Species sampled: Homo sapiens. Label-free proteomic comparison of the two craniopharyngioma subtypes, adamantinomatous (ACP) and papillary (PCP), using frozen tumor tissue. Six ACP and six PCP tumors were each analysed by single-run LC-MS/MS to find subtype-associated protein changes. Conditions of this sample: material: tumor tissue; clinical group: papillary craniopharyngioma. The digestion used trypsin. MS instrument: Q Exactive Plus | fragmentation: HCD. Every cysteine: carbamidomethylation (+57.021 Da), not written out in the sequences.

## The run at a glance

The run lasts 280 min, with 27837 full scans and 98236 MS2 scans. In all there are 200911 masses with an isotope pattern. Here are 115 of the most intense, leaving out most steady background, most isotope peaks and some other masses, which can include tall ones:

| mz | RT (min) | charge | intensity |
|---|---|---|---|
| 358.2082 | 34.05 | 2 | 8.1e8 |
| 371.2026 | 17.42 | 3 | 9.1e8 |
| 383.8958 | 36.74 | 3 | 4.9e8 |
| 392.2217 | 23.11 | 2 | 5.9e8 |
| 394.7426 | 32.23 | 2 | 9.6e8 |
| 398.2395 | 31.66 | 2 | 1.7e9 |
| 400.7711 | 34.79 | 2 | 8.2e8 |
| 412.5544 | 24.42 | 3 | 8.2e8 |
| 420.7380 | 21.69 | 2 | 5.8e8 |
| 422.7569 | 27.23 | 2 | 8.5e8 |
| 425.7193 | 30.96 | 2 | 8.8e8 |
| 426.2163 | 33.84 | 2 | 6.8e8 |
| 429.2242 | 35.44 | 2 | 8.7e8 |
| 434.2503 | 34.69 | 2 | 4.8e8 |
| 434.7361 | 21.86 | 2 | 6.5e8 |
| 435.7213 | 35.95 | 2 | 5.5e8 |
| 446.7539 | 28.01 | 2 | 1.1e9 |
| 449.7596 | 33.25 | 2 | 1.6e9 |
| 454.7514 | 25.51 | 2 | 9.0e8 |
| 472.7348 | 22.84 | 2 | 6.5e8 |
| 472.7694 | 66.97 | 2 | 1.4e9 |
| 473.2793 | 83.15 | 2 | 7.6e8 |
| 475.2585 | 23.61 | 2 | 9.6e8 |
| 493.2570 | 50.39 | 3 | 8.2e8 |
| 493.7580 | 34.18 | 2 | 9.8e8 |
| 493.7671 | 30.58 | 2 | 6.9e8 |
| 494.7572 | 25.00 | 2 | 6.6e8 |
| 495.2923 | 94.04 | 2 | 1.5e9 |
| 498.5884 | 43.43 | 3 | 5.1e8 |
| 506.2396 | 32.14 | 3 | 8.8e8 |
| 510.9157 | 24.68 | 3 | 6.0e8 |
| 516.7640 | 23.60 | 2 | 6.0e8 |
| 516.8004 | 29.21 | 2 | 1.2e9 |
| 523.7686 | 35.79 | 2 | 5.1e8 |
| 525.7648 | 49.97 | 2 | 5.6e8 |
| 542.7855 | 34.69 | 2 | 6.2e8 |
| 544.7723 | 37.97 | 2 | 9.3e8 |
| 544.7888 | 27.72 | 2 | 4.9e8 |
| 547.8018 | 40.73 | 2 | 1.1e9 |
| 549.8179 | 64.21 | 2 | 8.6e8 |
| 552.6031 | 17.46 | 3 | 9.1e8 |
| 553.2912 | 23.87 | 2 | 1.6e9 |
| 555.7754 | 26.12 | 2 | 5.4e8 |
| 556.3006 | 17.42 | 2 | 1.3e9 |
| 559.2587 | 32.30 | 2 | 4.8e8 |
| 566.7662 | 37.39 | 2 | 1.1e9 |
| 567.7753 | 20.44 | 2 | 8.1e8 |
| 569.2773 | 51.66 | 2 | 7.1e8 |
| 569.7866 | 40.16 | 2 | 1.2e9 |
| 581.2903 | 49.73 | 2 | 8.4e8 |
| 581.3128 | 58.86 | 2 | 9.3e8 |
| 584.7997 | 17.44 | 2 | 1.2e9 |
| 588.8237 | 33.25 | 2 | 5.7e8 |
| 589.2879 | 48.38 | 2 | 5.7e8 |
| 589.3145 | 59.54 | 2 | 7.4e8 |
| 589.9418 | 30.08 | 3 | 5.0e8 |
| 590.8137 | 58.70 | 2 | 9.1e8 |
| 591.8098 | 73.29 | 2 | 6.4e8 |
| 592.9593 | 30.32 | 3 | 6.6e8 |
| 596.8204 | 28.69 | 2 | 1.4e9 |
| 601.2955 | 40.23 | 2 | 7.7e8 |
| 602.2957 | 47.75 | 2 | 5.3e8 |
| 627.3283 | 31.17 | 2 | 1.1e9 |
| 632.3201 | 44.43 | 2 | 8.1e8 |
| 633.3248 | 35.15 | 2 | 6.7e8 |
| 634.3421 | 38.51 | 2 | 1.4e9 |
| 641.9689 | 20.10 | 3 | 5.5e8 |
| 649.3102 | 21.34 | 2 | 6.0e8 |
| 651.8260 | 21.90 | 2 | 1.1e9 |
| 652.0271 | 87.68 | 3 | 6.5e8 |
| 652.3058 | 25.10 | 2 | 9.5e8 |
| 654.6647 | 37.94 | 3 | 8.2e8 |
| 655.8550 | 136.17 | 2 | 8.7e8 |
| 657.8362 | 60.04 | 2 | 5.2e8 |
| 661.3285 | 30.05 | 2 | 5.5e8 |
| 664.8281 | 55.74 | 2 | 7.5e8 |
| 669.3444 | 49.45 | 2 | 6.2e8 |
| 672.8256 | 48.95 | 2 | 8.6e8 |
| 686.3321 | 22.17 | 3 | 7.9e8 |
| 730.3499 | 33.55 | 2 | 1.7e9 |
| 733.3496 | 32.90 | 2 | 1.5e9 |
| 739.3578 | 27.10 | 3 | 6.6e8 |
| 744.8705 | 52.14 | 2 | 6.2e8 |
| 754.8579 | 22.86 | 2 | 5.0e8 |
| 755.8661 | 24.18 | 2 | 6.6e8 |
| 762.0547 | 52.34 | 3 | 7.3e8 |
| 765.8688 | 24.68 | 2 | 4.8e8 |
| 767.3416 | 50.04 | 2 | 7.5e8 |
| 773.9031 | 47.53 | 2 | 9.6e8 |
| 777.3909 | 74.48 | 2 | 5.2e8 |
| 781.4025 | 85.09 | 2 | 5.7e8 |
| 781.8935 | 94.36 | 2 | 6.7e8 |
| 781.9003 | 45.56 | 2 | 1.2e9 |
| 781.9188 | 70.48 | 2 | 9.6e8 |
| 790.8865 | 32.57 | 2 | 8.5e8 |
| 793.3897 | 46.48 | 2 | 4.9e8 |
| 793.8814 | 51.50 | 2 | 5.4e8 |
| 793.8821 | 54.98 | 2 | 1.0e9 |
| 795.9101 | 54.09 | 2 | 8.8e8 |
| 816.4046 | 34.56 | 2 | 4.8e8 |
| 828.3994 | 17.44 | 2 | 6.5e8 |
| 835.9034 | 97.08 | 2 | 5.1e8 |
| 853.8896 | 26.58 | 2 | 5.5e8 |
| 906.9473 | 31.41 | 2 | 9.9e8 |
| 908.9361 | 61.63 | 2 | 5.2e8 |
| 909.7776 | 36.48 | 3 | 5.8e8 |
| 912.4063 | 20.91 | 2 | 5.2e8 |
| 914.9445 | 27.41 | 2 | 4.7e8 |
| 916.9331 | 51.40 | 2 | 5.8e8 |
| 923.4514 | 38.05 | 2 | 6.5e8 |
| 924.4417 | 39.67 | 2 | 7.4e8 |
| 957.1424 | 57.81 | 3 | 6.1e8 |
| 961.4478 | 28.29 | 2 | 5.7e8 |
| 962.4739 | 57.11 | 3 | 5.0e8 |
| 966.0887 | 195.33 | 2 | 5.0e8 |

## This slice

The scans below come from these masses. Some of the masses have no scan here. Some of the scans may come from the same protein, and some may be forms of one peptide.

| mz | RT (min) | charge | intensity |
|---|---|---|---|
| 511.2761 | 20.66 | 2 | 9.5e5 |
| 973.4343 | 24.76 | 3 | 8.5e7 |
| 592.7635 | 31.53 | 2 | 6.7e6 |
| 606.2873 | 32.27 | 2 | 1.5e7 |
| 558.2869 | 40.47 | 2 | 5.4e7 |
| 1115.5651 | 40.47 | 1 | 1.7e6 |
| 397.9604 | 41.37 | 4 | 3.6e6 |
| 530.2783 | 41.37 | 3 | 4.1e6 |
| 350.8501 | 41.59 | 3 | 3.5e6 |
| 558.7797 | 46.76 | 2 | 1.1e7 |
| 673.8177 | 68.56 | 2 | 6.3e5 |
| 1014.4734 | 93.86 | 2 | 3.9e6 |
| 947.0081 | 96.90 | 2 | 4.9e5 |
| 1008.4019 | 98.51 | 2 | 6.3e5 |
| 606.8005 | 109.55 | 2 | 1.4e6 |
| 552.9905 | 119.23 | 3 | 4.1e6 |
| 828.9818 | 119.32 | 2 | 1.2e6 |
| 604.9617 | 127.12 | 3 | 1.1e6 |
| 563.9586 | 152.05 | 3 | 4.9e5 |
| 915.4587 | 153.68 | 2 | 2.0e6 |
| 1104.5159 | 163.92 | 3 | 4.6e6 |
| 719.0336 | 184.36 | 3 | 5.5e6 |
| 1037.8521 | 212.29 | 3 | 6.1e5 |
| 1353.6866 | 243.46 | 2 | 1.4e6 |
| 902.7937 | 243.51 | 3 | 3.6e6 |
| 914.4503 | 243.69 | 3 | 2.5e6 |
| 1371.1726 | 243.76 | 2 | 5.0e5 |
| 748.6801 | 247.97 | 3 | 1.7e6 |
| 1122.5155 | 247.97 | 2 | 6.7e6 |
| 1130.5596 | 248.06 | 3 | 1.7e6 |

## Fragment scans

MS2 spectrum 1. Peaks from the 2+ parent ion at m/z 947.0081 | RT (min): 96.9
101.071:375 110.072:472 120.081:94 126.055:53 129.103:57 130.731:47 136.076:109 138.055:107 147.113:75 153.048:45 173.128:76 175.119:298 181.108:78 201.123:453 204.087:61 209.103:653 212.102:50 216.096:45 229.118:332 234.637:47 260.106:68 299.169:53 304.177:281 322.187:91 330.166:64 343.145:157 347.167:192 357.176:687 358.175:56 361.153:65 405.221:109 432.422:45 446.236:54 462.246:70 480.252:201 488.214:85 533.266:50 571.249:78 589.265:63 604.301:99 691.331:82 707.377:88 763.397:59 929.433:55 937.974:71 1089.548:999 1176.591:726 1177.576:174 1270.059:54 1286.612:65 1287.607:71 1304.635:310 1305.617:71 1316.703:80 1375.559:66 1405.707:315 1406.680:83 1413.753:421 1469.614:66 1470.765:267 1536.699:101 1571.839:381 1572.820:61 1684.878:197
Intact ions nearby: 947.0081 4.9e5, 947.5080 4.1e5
Ion assignments: 175.119 y1 +R | 763.397 y7 | 1316.703 y12 | 1413.753 y13 +P | 707.377 y13++ | 1470.765 y14 +G | 1571.839 y15 +T | 1684.878 y16 +I | 209.103 b2 +HA | 322.187 b3 +I | 480.252 b5 +TG | 304.177 b3-H2O | 405.221 b4-H2O | 462.246 b5-H2O | 181.108 a2 | 330.166 EVT internal | 110.072 imm(H)
ID: HAITGPPTELITSEVTAR, probability 0.90
Protein: Collagen alpha-1(XIV) chain (COL14A1, Q05707)

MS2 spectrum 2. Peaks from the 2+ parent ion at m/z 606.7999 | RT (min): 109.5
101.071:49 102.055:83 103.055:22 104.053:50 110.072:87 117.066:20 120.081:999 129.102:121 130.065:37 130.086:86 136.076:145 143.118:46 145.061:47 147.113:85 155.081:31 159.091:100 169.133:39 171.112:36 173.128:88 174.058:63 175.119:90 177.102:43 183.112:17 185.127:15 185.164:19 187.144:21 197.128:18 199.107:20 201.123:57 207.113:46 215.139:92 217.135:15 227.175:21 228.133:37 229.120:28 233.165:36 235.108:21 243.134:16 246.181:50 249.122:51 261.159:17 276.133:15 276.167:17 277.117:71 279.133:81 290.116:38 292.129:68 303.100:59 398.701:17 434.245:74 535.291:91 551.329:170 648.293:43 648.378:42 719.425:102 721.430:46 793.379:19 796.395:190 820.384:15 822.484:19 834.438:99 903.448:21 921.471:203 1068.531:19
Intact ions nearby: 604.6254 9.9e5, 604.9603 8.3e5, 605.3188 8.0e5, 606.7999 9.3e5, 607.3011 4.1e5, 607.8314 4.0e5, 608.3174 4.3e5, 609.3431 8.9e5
Ion assignments: 147.113 y1 +K | 246.181 y2 +V | 434.245 y4 +GM | 535.291 y5 +T | 648.378 y6 +L | 834.438 y8 +DA | 921.471 y9 +S | 1068.531 y10 +F | 145.061 b2 +SG | 292.129 b3 +F | 129.102 y1-H2O | 130.086 y1-NH3 | 117.066 a2 | 185.127 AL internal | 187.144 LT-CO internal | 197.128 LT-H2O internal | 207.113 FS-CO internal | 215.139 LT internal | 235.108 FS internal | 290.116 TGM internal | 104.053 imm(M) | 120.081 imm(F)
ID: SGFSDALTGMVK, probability 0.99
Protein: Collagen alpha-1(XIV) chain (COL14A1, Q05707)

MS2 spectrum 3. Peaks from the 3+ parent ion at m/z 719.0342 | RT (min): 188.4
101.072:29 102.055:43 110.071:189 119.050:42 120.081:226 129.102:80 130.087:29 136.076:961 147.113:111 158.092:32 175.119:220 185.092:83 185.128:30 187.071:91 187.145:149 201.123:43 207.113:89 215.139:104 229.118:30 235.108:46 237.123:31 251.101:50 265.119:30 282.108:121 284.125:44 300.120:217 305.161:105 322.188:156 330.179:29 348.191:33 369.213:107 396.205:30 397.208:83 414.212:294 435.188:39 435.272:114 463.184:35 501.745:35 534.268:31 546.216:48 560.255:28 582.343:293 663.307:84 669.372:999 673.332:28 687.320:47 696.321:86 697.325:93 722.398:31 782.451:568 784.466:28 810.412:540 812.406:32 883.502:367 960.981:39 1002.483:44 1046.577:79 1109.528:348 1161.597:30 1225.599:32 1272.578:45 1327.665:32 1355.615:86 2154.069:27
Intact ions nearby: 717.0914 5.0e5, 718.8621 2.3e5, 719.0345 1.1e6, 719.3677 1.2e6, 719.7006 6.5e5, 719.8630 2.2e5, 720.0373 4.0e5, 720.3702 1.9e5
Ion assignments: 175.119 y1 +R | 322.188 y2 +F | 435.272 y3 +L | 582.343 y4 +F | 669.372 y5 +S | 782.451 y6 +I | 883.502 y7 +T | 1046.577 y8 +Y | 1161.597 y9 +D | 673.332 y11++ +PS | 414.212 b3 +YLH | 697.325 b6 +PEG | 810.412 b7 +L | 1109.528 b10 +PSD | 1272.578 b11 +Y | 687.320 b12++ +T | 158.092 y1-NH3 | 305.161 y2-NH3 | 1327.665 y11-H2O | 396.205 b3-H2O | 1355.615 b12-H2O | 185.092 PS internal | 187.071 EG internal | 187.145 TI-CO internal | 201.123 IS internal | 207.113 SF-CO internal | 215.139 TI internal | 235.108 SF internal | 237.123 YT-CO internal | 265.119 YT internal | 282.108 PSD-H2O internal | 284.125 PEG internal | 300.120 PSD internal | 330.179 ISF-H2O internal | 348.191 ISF internal | 397.208 PEGL internal | 463.184 PSDY internal | 102.055 imm(E) | 110.071 imm(H) | 120.081 imm(F) | 136.076 imm(Y)
ID: YLHPEGLPSDYTISFLFR, probability 0.99
Protein: Collagen alpha-1(XIV) chain (COL14A1, Q05707)

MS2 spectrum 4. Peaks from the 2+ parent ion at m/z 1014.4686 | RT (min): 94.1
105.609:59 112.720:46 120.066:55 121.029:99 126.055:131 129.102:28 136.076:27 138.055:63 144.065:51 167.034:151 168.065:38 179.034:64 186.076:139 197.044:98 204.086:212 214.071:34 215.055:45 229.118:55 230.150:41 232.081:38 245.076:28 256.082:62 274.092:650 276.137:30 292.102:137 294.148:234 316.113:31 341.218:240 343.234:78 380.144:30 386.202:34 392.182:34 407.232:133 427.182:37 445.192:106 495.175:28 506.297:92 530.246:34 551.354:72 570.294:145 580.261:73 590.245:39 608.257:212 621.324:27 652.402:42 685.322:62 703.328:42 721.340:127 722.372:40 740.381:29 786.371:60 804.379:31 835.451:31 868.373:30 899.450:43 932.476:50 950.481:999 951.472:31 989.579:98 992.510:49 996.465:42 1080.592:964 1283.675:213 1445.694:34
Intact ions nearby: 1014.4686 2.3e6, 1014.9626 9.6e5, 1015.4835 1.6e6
Ion assignments: 341.218 y3 +PPK | 551.354 y5 +PL | 652.402 y6 +T | 245.076 b2 +DE | 316.113 b3 +A | 530.246 b5 +IT | 740.381 b7 +PL | 129.102 y1-H2O | 722.372 b7-H2O | 138.055 oxonium HexNAc fragment | 144.065 oxonium HexNAc fragment | 168.065 oxonium HexNAc-2H2O | 186.076 oxonium HexNAc-H2O | 204.086 oxonium HexNAc | 274.092 oxonium NeuAc-H2O | 292.102 oxonium NeuAc | 1080.592 Y0 | 1283.675 Y1
ID: DEAIT(+947.32)PLPPK, probability 0.90
Protein: Mimecan (OGN, P20774)

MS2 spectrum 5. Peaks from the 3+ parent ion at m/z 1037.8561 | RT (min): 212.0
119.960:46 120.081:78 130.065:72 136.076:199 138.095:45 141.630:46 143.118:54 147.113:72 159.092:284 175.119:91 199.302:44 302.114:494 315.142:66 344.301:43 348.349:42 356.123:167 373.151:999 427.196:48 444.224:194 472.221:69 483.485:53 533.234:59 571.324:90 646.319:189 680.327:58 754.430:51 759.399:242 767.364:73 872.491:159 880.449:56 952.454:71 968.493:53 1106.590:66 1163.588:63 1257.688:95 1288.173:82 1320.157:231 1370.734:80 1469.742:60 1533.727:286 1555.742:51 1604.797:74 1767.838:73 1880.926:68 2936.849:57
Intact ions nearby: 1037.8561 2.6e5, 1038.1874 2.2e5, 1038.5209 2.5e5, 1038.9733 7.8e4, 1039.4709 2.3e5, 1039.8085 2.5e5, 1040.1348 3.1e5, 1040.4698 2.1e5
Ion assignments: 147.113 y1 +K | 680.327 y5 | 1533.727 y14 | 767.364 y14++ | 1604.797 y15 +A | 1767.838 y16 +Y | 1880.926 y17 +L | 1320.157 y25++ | 302.114 b2 +WD | 373.151 b3 +A | 472.221 b4 +V | 1469.742 y14-CH4SO | 1288.173 y25-CH4SO++ | 444.224 a4 | 533.234 PGASGY internal | 136.076 imm(Y) | 159.092 imm(W)
ID: WDAVPGASGYLILYAPLTEGLAGDEKEM(+15.99)K as its M+1 isotope, probability 0.85
Protein: Collagen alpha-1(XIV) chain (COL14A1, Q05707)

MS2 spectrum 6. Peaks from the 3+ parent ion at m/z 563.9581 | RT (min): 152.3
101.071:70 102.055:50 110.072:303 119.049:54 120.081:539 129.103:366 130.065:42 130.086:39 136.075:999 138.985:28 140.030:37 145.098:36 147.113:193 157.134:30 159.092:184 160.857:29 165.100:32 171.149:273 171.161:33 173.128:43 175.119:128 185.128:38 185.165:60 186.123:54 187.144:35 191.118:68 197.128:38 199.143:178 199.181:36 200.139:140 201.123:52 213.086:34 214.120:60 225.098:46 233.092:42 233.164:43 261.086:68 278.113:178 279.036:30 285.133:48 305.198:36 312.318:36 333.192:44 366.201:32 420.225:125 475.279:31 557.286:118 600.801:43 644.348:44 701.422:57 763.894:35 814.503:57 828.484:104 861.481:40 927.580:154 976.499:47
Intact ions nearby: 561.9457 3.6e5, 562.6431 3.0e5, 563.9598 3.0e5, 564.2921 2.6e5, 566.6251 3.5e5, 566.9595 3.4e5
Ion assignments: 147.113 y1 +K | 333.192 y2 +W | 420.225 y3 +S | 861.481 y7 | 976.499 y8 +D | 557.286 y9++ +H | 600.801 y10++ +S | 763.894 y13++ +NVI | 278.113 b2 +YN | 129.103 y1-H2O | 130.086 y1-NH3 | 261.086 b2-NH3 | 173.128 IS-CO internal | 186.123 NV-CO internal | 201.123 IS internal | 214.120 NV internal | 225.098 SH internal | 101.071 imm(Q) | 110.072 imm(H) | 136.075 imm(Y) | 159.092 imm(W)
ID: YNVISHDSIQISWK, probability 0.99
Protein: Collagen alpha-1(XIV) chain (COL14A1, Q05707)

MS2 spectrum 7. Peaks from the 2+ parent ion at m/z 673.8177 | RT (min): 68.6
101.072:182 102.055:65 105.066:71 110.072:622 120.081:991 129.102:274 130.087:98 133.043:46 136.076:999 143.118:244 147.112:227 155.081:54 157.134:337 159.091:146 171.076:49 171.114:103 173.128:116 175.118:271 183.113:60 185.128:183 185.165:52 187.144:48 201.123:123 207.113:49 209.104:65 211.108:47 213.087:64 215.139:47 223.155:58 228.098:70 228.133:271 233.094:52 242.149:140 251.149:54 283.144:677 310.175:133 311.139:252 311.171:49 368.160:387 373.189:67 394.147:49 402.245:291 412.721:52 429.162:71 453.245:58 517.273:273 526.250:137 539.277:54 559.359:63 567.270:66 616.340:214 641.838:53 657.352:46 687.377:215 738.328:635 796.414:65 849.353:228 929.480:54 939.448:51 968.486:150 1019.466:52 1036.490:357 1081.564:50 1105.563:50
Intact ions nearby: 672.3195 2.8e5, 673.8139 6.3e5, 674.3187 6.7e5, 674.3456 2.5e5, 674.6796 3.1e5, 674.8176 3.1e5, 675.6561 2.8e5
Ion assignments: 147.112 y1 +K | 310.175 y2 +Y | 526.250 y4 +SE | 738.328 y6 +PD | 1036.490 y9 +GLQ | 311.139 b2 +FY | 368.160 b3 +G | 129.102 y1-H2O | 130.087 y1-NH3 | 849.353 y7-NH3 | 283.144 a2 | 143.118 GL-CO internal | 171.114 GL internal | 213.087 PD internal | 242.149 LQ internal | 429.162 PDSE internal | 101.072 imm(Q) | 102.055 imm(E) | 120.081 imm(F) | 136.076 imm(Y)
ID: FYGLQPDSEYK, probability 0.99
Protein: Collagen alpha-1(XIV) chain (COL14A1, Q05707)

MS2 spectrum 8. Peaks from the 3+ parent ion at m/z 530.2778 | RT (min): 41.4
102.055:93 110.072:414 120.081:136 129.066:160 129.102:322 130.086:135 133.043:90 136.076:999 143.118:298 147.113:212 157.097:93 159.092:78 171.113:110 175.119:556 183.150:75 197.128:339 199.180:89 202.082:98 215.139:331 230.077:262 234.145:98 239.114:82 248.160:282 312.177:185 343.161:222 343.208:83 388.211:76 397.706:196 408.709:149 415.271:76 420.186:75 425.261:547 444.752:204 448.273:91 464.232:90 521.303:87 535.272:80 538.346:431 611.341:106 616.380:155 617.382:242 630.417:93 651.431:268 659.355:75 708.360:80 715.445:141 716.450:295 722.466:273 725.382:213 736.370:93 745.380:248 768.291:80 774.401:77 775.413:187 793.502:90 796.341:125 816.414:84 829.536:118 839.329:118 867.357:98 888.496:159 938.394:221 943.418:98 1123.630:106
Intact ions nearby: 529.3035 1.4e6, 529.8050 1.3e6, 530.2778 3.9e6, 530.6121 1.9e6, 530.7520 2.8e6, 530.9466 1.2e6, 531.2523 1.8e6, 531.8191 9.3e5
Ion assignments: 175.119 y1 +R | 312.177 y2 +H | 425.261 y3 +L | 538.346 y4 +I | 651.431 y5 +L | 722.466 y6 +A | 793.502 y7 +A | 1123.630 y10 +SNE | 659.355 y12++ +GH | 745.380 y14++ +GN(+0.98) | 157.097 b2 +VG | 867.357 b9 | 938.394 b10 +A | 708.360 y13-NH3++ | 736.370 y14-H2O++ | 129.102 a2 | 230.077 GN(+0.98)G internal | 102.055 imm(E) | 110.072 imm(H)
ID: VGN(+0.98)GHSNEAALILHR, probability 0.98
Protein: Alpha-mannosidase 2 (MAN2A1, Q16706)

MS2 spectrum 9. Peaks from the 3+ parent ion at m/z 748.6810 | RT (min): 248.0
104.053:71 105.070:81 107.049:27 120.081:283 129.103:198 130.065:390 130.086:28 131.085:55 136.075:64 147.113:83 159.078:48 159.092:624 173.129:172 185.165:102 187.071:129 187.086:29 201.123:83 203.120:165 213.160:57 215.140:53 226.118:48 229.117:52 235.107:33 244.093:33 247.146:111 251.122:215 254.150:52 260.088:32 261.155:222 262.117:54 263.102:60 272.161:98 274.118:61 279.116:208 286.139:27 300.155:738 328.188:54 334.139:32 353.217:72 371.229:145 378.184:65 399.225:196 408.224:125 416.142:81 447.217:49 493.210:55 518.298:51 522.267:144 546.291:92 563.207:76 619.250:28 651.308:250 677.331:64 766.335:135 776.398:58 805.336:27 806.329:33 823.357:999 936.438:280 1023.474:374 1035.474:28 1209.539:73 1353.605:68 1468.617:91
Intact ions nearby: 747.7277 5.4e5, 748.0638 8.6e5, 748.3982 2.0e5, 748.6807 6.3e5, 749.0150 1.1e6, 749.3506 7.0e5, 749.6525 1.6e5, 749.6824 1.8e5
Ion assignments: 147.113 y1 +K | 261.155 y2 +N | 408.224 y3 +F | 522.267 y4 +N | 651.308 y5 +E | 766.335 y6 +D | 823.357 y7 +G | 936.438 y8 +I | 1023.474 y9 +S | 1209.539 y10 +W | 1353.605 y12 +GS | 1468.617 y13 +D | 187.071 b2 +AD | 300.155 b3 +L | 399.225 b4 +V | 546.291 b5 +F | 677.331 b6 +M | 776.398 b7 +V | 1035.474 b10 +DGS | 129.103 y1-H2O | 130.086 y1-NH3 | 806.329 y7-NH3 | 159.078 a2 | 272.161 a3 | 371.229 a4 | 518.298 a5 | 173.129 SI-CO internal | 185.165 LV-CO internal | 201.123 SI internal | 213.160 LV internal | 229.117 DL internal | 244.093 EN internal | 247.146 VF internal | 251.122 FM-CO internal | 260.088 DGS internal | 262.117 NF internal | 274.118 SW internal | 279.116 FM internal | 286.139 IGD internal | 328.188 DLV internal | 378.184 VFM internal | 416.142 GDEN internal | 493.210 FMVD internal | 104.053 imm(M) | 120.081 imm(F) | 159.092 imm(W)
ID: ADLVFMVDGSWSIGDENFNK, probability 0.99
Protein: Collagen alpha-1(XIV) chain (COL14A1, Q05707)

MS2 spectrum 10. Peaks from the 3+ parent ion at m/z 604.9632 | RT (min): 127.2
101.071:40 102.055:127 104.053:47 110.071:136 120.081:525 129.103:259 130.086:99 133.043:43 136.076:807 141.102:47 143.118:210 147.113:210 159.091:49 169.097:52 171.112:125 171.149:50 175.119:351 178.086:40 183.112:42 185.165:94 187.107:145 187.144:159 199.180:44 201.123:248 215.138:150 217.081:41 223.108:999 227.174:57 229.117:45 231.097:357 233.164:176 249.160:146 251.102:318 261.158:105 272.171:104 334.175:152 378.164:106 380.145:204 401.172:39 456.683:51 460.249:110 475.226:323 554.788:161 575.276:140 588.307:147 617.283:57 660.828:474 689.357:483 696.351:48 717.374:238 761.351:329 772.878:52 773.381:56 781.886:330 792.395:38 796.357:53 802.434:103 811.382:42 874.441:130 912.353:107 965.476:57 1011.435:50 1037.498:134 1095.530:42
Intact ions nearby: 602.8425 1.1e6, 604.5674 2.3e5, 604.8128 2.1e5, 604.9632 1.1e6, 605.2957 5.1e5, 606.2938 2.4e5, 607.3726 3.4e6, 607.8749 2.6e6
Ion assignments: -
ID: not identified

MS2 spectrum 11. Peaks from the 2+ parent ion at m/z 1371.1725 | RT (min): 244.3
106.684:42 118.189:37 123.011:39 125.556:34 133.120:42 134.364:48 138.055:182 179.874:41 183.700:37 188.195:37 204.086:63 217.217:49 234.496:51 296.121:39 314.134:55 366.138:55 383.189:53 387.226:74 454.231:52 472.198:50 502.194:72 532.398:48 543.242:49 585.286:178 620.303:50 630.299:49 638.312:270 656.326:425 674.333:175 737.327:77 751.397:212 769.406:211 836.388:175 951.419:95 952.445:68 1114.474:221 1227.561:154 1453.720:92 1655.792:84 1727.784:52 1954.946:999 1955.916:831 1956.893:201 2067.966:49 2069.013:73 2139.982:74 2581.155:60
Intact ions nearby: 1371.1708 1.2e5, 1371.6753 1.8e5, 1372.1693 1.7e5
Ion assignments: 737.327 y6 | 836.388 y7 +V | 951.419 y8 +D | 1114.474 y9 +Y | 1227.561 y10 +L | 1453.720 y12 +LL | 1655.792 y14 +SD | 1954.946 y17 +PMA | 674.333 b7 | 472.198 b5-H2O | 585.286 b6-H2O | 656.326 b7-H2O | 769.406 b8-H2O | 502.194 PMASD internal
ID: GTETTLALPMASDLLLYDVTENSMR, probability 0.90
Protein: Collagen alpha-1(XIV) chain (COL14A1, Q05707)

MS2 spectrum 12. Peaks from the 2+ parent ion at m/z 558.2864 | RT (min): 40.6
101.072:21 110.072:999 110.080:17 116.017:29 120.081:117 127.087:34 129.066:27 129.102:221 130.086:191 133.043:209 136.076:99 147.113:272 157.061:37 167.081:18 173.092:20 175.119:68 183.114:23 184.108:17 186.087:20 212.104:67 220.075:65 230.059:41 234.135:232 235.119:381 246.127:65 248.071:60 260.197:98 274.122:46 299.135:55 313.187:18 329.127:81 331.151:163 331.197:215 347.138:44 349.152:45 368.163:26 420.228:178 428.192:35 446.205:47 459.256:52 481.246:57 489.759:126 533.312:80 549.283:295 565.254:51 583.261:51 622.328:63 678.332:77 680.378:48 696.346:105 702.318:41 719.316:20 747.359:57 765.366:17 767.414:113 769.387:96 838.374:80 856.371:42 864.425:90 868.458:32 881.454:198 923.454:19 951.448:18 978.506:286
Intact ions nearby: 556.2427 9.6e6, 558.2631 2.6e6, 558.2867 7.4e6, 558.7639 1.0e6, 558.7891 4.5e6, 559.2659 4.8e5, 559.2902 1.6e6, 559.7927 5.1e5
Ion assignments: 147.113 y1 +K | 260.197 y2 +L | 420.228 y3 +C | 533.312 y4 +I | 680.378 y5 +F | 767.414 y6 +S | 881.454 y7 +N | 978.506 y8 +P | 489.759 y8++ | 235.119 b2 +HP | 583.261 b5 +NSF | 696.346 b6 +I | 856.371 b7 +C | 129.102 y1-H2O | 130.086 y1-NH3 | 864.425 y7-NH3 | 481.246 y8-NH3++ | 331.151 b3-H2O | 565.254 b5-H2O | 678.332 b6-H2O | 838.374 b7-H2O | 951.448 b8-H2O | 549.283 p-H2O++ | 184.108 PN-CO internal | 212.104 PN internal | 246.127 IC-CO internal | 274.122 IC internal | 299.135 PNS internal | 349.152 NSF internal | 446.205 PNSF internal | 719.316 PNSFIC internal | 110.072 imm(H) | 120.081 imm(F) | 133.043 imm(C(cam))
ID: HPNSFICLK, probability 0.99
Protein: Mimecan (OGN, P20774)
Looks chimeric with: CSVFYGAPSK, 2+, precursor 558.26. Ions: 248.071 b2 | 331.197 y3 | 347.138 b3 | 459.256 y5 | 769.387 y7 | 868.458 y8

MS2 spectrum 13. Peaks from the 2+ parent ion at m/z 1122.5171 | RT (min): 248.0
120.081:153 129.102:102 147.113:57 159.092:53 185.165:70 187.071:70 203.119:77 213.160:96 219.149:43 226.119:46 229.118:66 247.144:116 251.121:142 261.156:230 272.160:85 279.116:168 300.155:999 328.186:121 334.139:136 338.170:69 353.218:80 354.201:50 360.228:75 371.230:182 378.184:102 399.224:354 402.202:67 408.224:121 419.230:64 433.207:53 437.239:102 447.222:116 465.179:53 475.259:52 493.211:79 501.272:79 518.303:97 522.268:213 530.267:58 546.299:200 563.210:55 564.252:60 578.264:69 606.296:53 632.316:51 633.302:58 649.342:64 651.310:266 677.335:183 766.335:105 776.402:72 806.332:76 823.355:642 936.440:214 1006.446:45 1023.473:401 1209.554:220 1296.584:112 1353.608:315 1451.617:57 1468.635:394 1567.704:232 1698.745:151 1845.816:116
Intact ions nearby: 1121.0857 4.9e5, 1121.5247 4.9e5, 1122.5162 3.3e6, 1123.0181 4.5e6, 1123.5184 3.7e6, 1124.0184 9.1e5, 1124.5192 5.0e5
The same neutral mass as scan 9, at another charge and at about the same time. Shared peaks include scan 9's y5, y6, y7, y8, y9, y10, y12 and y13.
Ion assignments: 147.113 y1 +K | 261.156 y2 +N | 408.224 y3 +F | 522.268 y4 +N | 651.310 y5 +E | 766.335 y6 +D | 823.355 y7 +G | 936.440 y8 +I | 1023.473 y9 +S | 1209.554 y10 +W | 1296.584 y11 +S | 1353.608 y12 +G | 1468.635 y13 +D | 1567.704 y14 +V | 1698.745 y15 +M | 1845.816 y16 +F | 187.071 b2 +AD | 300.155 b3 +L | 399.224 b4 +V | 677.335 b6 +FM | 776.402 b7 +V | 129.102 y1-H2O | 633.302 y5-H2O | 806.332 y7-NH3 | 1006.446 y9-NH3 | 1451.617 y13-NH3 | 272.160 a3 | 371.230 a4 | 649.342 a6 | 185.165 LV-CO internal | 213.160 LV internal | 219.149 VF-CO internal | 229.118 DL internal | 247.144 VF internal | 251.121 FM-CO internal | 279.116 FM internal | 328.186 DLV internal | 360.228 LVF internal | 378.184 VFM internal | 475.259 DLVF internal | 493.211 FMVD internal | 120.081 imm(F) | 159.092 imm(W)
ID: ADLVFMVDGSWSIGDENFNK, probability 0.99
Protein: Collagen alpha-1(XIV) chain (COL14A1, Q05707)

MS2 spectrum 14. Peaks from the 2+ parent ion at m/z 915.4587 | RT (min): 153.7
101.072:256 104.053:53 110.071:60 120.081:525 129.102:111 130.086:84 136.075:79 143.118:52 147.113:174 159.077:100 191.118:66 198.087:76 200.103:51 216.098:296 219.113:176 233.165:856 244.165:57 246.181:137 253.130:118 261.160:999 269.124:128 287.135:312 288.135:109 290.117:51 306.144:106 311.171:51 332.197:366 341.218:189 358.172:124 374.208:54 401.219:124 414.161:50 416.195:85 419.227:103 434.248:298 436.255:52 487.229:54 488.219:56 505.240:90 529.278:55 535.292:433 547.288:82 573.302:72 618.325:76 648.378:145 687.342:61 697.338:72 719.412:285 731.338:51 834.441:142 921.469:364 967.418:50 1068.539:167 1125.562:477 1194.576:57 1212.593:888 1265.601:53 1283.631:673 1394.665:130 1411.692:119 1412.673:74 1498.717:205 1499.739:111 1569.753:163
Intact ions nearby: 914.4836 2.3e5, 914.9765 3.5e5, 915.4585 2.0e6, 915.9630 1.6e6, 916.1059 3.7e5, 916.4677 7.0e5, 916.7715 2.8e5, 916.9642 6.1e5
Relative to scan 2, this peptide measures about 617.32 Da heavier. Shared peaks include scan 2's y1, y2, y4, y5, y6, y8, y9 and y10.
Ion assignments: 147.113 y1 +K | 246.181 y2 +V | 434.248 y4 +GM | 535.292 y5 +T | 648.378 y6 +L | 719.412 y7 +A | 834.441 y8 +D | 921.469 y9 +S | 1068.539 y10 +F | 1125.562 y11 +G | 1212.593 y12 +S | 1283.631 y13 +A | 1411.692 y14 +Q | 1498.717 y15 +S | 1569.753 y16 +A | 261.160 b2 +IF | 332.197 b3 +A | 419.227 b4 +S | 547.288 b5 +Q | 618.325 b6 +A | 129.102 y1-H2O | 130.086 y1-NH3 | 1194.576 y12-H2O | 1394.665 y14-NH3 | 697.338 y14-H2O++ | 401.219 b4-H2O | 529.278 b5-H2O | 687.342 b7-H2O | 233.165 a2 | 159.077 AS internal | 191.118 FA-CO internal | 198.087 SQ-H2O internal | 200.103 QA internal | 216.098 SQ internal | 219.113 FA internal | 269.124 ASQ-H2O internal | 287.135 ASQ internal | 288.135 GMV internal | 290.117 TGM internal | 306.144 FAS internal | 358.172 ASQA internal | 101.072 imm(Q) | 104.053 imm(M) | 120.081 imm(F)
ID: IFASQASGFSDALTGMVK, probability 0.99
Protein: Collagen alpha-1(XIV) chain (COL14A1, Q05707)

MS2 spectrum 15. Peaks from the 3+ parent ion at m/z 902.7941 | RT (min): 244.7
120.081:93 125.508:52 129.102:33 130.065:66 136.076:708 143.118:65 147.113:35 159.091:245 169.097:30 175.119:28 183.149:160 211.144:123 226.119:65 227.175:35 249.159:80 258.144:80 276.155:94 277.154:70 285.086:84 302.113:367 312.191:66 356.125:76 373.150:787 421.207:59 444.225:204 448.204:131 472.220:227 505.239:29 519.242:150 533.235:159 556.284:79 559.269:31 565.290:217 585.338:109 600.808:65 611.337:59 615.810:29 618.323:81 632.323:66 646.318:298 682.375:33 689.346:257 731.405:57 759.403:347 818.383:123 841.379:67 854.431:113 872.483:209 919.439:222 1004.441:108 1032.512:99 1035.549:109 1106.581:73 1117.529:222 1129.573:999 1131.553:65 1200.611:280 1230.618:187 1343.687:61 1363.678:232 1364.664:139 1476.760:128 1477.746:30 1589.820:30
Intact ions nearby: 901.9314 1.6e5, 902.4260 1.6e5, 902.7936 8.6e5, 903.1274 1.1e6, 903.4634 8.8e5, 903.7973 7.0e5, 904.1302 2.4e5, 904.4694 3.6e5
Ion assignments: 147.113 y1 +K | 276.155 y2 +E | 448.204 y4 +GD | 519.242 y5 +A | 632.323 y6 +L | 689.346 y7 +G | 818.383 y8 +E | 919.439 y9 +T | 1032.512 y10 +L | 1129.573 y11 +P | 565.290 y11++ | 1200.611 y12 +A | 600.808 y12++ | 1363.678 y13 +Y | 1476.760 y14 +L | 302.113 b2 +WD | 373.150 b3 +A | 472.220 b4 +V | 841.379 b9 | 1004.441 b10 +Y | 1117.529 b11 +L | 1230.618 b12 +I | 1343.687 b13 +L | 129.102 y1-H2O | 258.144 y2-H2O | 556.284 y11-H2O++ | 444.225 a4 | 169.097 AP internal | 183.149 PL-CO internal | 211.144 PL internal | 226.119 PGA internal | 227.175 LI internal | 249.159 YL-CO internal | 277.154 YL internal | 312.191 PLT internal | 421.207 SGYL internal | 533.235 PGASGY internal | 611.337 PLTEGL internal | 136.076 imm(Y) | 159.091 imm(W)
ID: WDAVPGASGYLILYAPLTEGLAGDEK, probability 0.99
Protein: Collagen alpha-1(XIV) chain (COL14A1, Q05707)

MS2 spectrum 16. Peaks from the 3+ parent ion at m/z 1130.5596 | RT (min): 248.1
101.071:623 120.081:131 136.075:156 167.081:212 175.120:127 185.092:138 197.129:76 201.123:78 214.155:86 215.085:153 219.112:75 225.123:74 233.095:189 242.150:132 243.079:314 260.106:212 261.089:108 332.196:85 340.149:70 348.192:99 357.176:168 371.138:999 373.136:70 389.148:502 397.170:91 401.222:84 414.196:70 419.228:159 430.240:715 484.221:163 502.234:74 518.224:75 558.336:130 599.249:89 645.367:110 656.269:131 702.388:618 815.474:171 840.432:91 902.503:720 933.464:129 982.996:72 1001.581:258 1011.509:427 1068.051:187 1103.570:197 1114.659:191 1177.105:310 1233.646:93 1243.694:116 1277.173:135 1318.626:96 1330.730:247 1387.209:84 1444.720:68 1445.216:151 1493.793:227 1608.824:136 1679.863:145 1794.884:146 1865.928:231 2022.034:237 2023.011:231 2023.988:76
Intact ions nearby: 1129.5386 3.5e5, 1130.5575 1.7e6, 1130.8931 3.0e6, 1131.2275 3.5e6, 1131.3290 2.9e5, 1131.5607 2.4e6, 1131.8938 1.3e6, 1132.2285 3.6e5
Ion assignments: 175.120 y1 +R | 430.240 y4 +PSA | 558.336 y5 +K | 645.367 y6 +S | 702.388 y7 +G | 815.474 y8 +I | 902.503 y9 +S | 1001.581 y10 +V | 1114.659 y11 +L | 1243.694 y12 +E | 1330.730 y13 +S | 1493.793 y14 +Y | 1608.824 y15 +D | 1679.863 y16 +A | 840.432 y16++ | 1794.884 y17 +D | 1865.928 y18 +A | 933.464 y18++ | 982.996 y19++ +V | 1011.509 y20++ +G | 1068.051 y21++ +I | 1103.570 y22++ +A | 1177.105 y23++ +F | 1233.646 y24++ +I | 1277.173 y25++ +S | 1387.209 y27++ +GY | 1444.720 y28++ +D | 261.089 b2 +EM | 389.148 b3 +Q | 502.234 b4 +L | 243.079 b2-H2O | 371.138 b3-H2O | 484.221 b4-H2O | 599.249 b5-H2O | 656.269 b6-H2O | 233.095 a2 | 167.081 PS-H2O internal | 185.092 PS internal | 201.123 SI internal | 214.155 QL-CO internal | 219.112 FA internal | 242.150 QL internal | 260.106 MQ internal | 332.196 IFA internal | 348.192 SIF internal | 357.176 QLD internal | 373.136 ADAD internal | 414.196 QLDG internal | 419.228 SIFA internal | 101.071 imm(Q) | 120.081 imm(F) | 136.075 imm(Y) | 1445.216 y28++ M+1
ID: EMQLDGYSIFAIGVADADYSELVSIGSKPSAR, probability 0.99
Protein: Collagen alpha-1(XIV) chain (COL14A1, Q05707)

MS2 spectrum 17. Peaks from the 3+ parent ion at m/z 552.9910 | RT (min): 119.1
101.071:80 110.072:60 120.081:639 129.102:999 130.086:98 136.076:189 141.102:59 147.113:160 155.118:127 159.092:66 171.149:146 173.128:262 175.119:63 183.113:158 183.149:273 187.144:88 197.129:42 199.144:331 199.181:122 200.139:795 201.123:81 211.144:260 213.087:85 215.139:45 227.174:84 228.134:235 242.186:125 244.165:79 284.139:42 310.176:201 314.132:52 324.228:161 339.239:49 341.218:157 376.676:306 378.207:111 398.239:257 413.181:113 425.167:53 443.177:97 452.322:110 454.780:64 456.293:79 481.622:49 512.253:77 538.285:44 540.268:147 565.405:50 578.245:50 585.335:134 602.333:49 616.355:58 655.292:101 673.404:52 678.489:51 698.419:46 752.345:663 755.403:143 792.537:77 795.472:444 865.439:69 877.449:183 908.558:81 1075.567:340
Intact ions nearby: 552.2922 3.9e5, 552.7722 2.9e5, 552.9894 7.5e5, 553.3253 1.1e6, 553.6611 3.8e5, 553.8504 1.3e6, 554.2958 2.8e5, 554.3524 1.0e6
Ion assignments: 147.113 y1 +K | 310.176 y2 +Y | 540.268 y4 +TE | 655.292 y5 +D | 752.345 y6 +P | 376.676 y6++ | 1075.567 y9 +PLL | 538.285 y9++ | 602.333 y10++ +K | 228.134 b2 +NL | 341.218 b3 +L | 792.537 b7 | 129.102 y1-H2O | 130.086 y1-NH3 | 200.139 a2 | 314.132 PDT internal | 324.228 PLL internal | 339.239 LKP internal | 443.177 PDTE internal | 452.322 LLKP internal | 136.076 imm(Y)
ID: NLLLKPLLPDTEYK, probability 0.99
Protein: Collagen alpha-1(XIV) chain (COL14A1, Q05707)

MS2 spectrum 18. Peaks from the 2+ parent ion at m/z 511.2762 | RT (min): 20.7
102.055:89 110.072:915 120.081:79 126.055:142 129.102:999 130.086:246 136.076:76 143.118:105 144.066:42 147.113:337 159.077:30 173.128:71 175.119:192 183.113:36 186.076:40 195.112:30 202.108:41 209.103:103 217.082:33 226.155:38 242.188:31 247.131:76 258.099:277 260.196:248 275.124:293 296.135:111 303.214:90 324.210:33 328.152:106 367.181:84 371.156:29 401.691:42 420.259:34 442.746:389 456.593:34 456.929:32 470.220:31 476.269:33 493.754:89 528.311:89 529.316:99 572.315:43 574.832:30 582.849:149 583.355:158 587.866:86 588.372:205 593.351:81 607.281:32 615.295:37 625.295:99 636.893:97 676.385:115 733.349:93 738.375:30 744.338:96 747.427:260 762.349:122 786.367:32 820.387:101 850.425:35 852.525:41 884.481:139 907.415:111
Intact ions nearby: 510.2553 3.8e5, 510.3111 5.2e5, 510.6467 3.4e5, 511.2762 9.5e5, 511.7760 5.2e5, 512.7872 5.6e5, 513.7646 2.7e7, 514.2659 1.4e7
Ion assignments: 147.113 y1 +K | 260.196 y2 +L | 476.269 y4 +SE | 676.385 y6 +SI | 747.427 y7 +A | 884.481 y8 +H | 442.746 y8++ | 275.124 b2 +HH | 762.349 b7 | 129.102 y1-H2O | 130.086 y1-NH3 | 242.188 y2-H2O | 328.152 b3-H2O | 615.295 b6-H2O | 744.338 b7-H2O | 247.131 a2 | 159.077 AS internal | 209.103 HA internal | 217.082 SE internal | 296.135 HAS internal | 102.055 imm(E) | 110.072 imm(H)
ID: HHASISELK, probability 0.99
Protein: Protein 4.1 (EPB41, P11171)

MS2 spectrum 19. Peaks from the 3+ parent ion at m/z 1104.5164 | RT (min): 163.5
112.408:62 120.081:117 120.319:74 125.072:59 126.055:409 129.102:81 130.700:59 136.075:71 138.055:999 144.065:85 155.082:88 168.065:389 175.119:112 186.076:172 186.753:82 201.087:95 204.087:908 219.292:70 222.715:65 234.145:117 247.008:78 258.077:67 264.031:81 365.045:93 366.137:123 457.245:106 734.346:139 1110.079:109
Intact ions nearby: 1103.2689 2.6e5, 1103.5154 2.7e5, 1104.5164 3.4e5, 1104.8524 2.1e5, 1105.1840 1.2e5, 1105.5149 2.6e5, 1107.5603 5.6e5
Ion assignments: -
ID: no reliable match

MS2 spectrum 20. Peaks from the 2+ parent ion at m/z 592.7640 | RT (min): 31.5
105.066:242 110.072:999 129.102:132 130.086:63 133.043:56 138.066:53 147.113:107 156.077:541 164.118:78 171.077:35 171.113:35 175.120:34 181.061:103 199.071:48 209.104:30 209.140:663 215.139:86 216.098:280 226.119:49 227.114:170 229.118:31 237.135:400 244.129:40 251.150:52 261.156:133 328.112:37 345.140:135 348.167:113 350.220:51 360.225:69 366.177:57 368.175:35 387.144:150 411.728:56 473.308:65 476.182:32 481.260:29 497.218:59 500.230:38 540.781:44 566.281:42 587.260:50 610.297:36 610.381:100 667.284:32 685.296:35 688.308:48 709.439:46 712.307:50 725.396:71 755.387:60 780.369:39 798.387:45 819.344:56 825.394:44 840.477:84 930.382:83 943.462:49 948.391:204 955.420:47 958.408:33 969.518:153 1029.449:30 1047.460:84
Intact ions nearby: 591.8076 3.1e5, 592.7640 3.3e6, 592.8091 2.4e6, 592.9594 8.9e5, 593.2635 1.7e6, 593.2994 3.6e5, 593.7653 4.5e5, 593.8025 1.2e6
Ion assignments: 156.077 y1 +H | 227.114 y2 +A | 387.144 y3 +C | 500.230 y4 +L | 587.260 y5 +S | 688.308 y6 +T | 819.344 y7 +M | 948.391 y8 +E | 1047.460 y9 +V | 237.135 b2 +HV | 366.177 b3 +E | 497.218 b4 +M | 685.296 b6 +TS | 798.387 b7 +L | 958.408 b8 +C | 1029.449 b9 +A | 138.066 y1-H2O | 209.104 y2-H2O | 930.382 y8-H2O | 348.167 b3-H2O | 667.284 b6-H2O | 780.369 b7-H2O | 209.140 a2 | 229.118 VE internal | 110.072 imm(H) | 133.043 imm(C(cam))
ID: HVEMTSLCAH, probability 0.99
Protein: Collagen alpha-1(XIV) chain (COL14A1, Q05707)

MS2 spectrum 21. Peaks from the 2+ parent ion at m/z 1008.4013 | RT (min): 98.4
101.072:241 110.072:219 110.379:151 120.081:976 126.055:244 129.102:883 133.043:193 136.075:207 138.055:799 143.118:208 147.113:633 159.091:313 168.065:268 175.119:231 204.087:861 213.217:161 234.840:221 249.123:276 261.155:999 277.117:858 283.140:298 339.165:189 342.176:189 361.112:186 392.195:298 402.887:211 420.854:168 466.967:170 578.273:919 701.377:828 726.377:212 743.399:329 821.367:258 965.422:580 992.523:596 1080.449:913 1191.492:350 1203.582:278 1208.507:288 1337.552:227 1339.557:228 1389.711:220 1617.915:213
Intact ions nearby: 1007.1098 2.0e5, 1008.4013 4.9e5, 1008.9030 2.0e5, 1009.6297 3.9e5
Ion assignments: 147.113 y1 +K | 261.155 y2 +N | 392.195 y3 +M | 578.273 y4 +W | 821.367 y6 +GW | 965.422 y8 +GS | 1080.449 y9 +D | 1208.507 y10 +Q | 1337.552 y11 +E | 277.117 b2 +FE | 129.102 y1-H2O | 1191.492 y10-NH3 | 249.123 a2 | 101.072 imm(Q) | 120.081 imm(F) | 133.043 imm(C(cam)) | 159.091 imm(W)
ID: FEGNCAEQDGSGWWMNK, probability 0.99
Protein: Fibrinogen gamma chain (FGG, P02679)

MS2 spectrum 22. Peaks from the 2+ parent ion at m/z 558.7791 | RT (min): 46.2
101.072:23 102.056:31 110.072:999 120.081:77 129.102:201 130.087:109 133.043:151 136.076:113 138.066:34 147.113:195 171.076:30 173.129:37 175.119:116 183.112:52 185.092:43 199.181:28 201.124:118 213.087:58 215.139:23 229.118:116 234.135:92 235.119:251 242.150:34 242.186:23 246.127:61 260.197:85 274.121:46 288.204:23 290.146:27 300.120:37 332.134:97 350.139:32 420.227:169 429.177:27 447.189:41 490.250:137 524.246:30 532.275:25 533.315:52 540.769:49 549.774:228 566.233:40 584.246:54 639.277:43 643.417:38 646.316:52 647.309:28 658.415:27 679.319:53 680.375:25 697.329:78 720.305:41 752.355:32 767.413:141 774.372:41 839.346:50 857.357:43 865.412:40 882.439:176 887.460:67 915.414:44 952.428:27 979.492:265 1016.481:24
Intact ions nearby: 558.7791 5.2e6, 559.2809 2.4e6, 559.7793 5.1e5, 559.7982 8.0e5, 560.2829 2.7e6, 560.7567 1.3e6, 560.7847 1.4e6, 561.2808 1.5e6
Relative to scan 12, this peptide measures about 0.99 Da heavier. The peaks in common include that scan's b2, y1, y2, y3, y4, y5 and y6. Shifted by that mass: scan 12's b5 to 584.246, b6 to 697.329, b7 to 857.357, y7 to 882.439, y8 to 979.492.
Ion assignments: 147.113 y1 +K | 260.197 y2 +L | 420.227 y3 +C | 533.315 y4 +I | 680.375 y5 +F | 767.413 y6 +S | 882.439 y7 +N(+0.98) | 979.492 y8 +P | 490.250 y8++ | 235.119 b2 +HP | 584.246 b5 +N(+0.98)SF | 697.329 b6 +I | 857.357 b7 +C | 129.102 y1-H2O | 130.087 y1-NH3 | 242.186 y2-H2O | 865.412 y7-NH3 | 332.134 b3-H2O | 566.233 b5-H2O | 679.319 b6-H2O | 839.346 b7-H2O | 952.428 b8-H2O | 549.774 p-H2O++ | 185.092 PN(+0.98)-CO internal | 213.087 PN(+0.98) internal | 246.127 IC-CO internal | 274.121 IC internal | 300.120 PN(+0.98)S internal | 447.189 PN(+0.98)SF internal | 720.305 PN(+0.98)SFIC internal | 110.072 imm(H) | 120.081 imm(F) | 133.043 imm(C(cam))
ID: HPN(+0.98)SFICLK, probability 0.99
Protein: Mimecan (OGN, P20774)

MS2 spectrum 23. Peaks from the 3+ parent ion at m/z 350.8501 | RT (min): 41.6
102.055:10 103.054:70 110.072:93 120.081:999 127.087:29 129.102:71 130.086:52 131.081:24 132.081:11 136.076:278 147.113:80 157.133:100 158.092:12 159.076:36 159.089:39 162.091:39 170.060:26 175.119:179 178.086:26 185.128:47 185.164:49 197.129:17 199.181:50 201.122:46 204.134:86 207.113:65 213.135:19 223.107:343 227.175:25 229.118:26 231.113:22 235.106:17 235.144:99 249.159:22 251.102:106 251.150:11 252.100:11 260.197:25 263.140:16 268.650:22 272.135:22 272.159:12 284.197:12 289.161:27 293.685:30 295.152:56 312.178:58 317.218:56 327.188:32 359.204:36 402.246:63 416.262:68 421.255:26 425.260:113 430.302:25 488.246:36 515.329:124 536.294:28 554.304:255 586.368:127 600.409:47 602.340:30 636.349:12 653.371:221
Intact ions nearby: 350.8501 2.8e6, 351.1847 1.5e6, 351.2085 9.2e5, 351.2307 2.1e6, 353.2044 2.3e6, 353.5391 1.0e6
Ion assignments: 175.119 y1 +R | 312.178 y2 +H | 425.260 y3 +L | 213.135 y3++ | 554.304 y4 +E | 653.371 y5 +V | 327.188 y5++ | 235.106 b2 +FS | 158.092 y1-NH3 | 295.152 y2-NH3 | 536.294 y4-H2O | 268.650 y4-H2O++ | 636.349 y5-NH3 | 207.113 a2 | 201.122 VE-CO internal | 223.107 SY-CO internal | 229.118 VE internal | 235.144 YV-CO internal | 251.102 SY internal | 251.150 LH internal | 263.140 YV internal | 102.055 imm(E) | 110.072 imm(H) | 120.081 imm(F) | 136.076 imm(Y)
ID: FSYVELHR, probability 0.99
Protein: Mitochondrial glutathione transporter SLC25A40 (SLC25A40, Q8TBP6)

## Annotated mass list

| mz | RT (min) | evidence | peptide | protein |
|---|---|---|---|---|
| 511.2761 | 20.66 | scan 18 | HHASISELK | EPB41 |
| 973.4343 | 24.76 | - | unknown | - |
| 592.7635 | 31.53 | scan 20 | HVEMTSLCAH | COL14A1 |
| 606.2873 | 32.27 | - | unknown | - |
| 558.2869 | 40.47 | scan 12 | HPNSFICLK | OGN |
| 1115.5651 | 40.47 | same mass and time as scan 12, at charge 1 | HPNSFICLK | OGN |
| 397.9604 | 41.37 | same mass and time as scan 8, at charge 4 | VGN(+0.98)GHSNEAALILHR | MAN2A1 |
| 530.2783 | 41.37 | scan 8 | VGN(+0.98)GHSNEAALILHR | MAN2A1 |
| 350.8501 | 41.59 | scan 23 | FSYVELHR | SLC25A40 |
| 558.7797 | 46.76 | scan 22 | HPN(+0.98)SFICLK | OGN |
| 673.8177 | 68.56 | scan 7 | FYGLQPDSEYK | COL14A1 |
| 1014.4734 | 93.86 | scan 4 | DEAIT(+947.32)PLPPK | OGN |
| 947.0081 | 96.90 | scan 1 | HAITGPPTELITSEVTAR | COL14A1 |
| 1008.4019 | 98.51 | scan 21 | FEGNCAEQDGSGWWMNK | FGG |
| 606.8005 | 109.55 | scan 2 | SGFSDALTGMVK | COL14A1 |
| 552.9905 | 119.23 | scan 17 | NLLLKPLLPDTEYK | COL14A1 |
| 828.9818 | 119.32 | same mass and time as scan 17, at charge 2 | NLLLKPLLPDTEYK | COL14A1 |
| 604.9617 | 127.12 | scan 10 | unknown | - |
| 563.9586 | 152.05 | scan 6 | YNVISHDSIQISWK | COL14A1 |
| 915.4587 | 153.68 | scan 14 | IFASQASGFSDALTGMVK | COL14A1 |
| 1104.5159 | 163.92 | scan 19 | unknown | - |
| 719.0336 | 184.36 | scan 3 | YLHPEGLPSDYTISFLFR | COL14A1 |
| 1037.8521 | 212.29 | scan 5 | WDAVPGASGYLILYAPLTEGLAGDEKEM(+15.99)K as its M+1 isotope | COL14A1 |
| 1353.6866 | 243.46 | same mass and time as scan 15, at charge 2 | WDAVPGASGYLILYAPLTEGLAGDEK | COL14A1 |
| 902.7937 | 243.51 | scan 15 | WDAVPGASGYLILYAPLTEGLAGDEK | COL14A1 |
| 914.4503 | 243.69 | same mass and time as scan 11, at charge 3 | GTETTLALPMASDLLLYDVTENSMR | COL14A1 |
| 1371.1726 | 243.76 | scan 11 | GTETTLALPMASDLLLYDVTENSMR | COL14A1 |
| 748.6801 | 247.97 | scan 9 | ADLVFMVDGSWSIGDENFNK | COL14A1 |
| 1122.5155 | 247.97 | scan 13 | ADLVFMVDGSWSIGDENFNK | COL14A1 |
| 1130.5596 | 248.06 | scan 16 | EMQLDGYSIFAIGVADADYSELVSIGSKPSAR | COL14A1 |

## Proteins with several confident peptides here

- Scans 1, 2, 3, 5, 6, 7, 9, 11, 13, 14, 15, 16, 17 and 20: 13 peptides of Collagen alpha-1(XIV) chain (COL14A1, Q05707). These scans cover residues 38-51, 350-367, 436-460, 463-491, 792-805, 899-916, 929-938, 974-984, 1031-1050, 1156-1187 and 1276-1293 of its 1796 residues.
- Scans 4, 12 and 22: 2 peptides of Mimecan (OGN, P20774). These scans cover residues 76-85 and 282-290 of its 298 residues.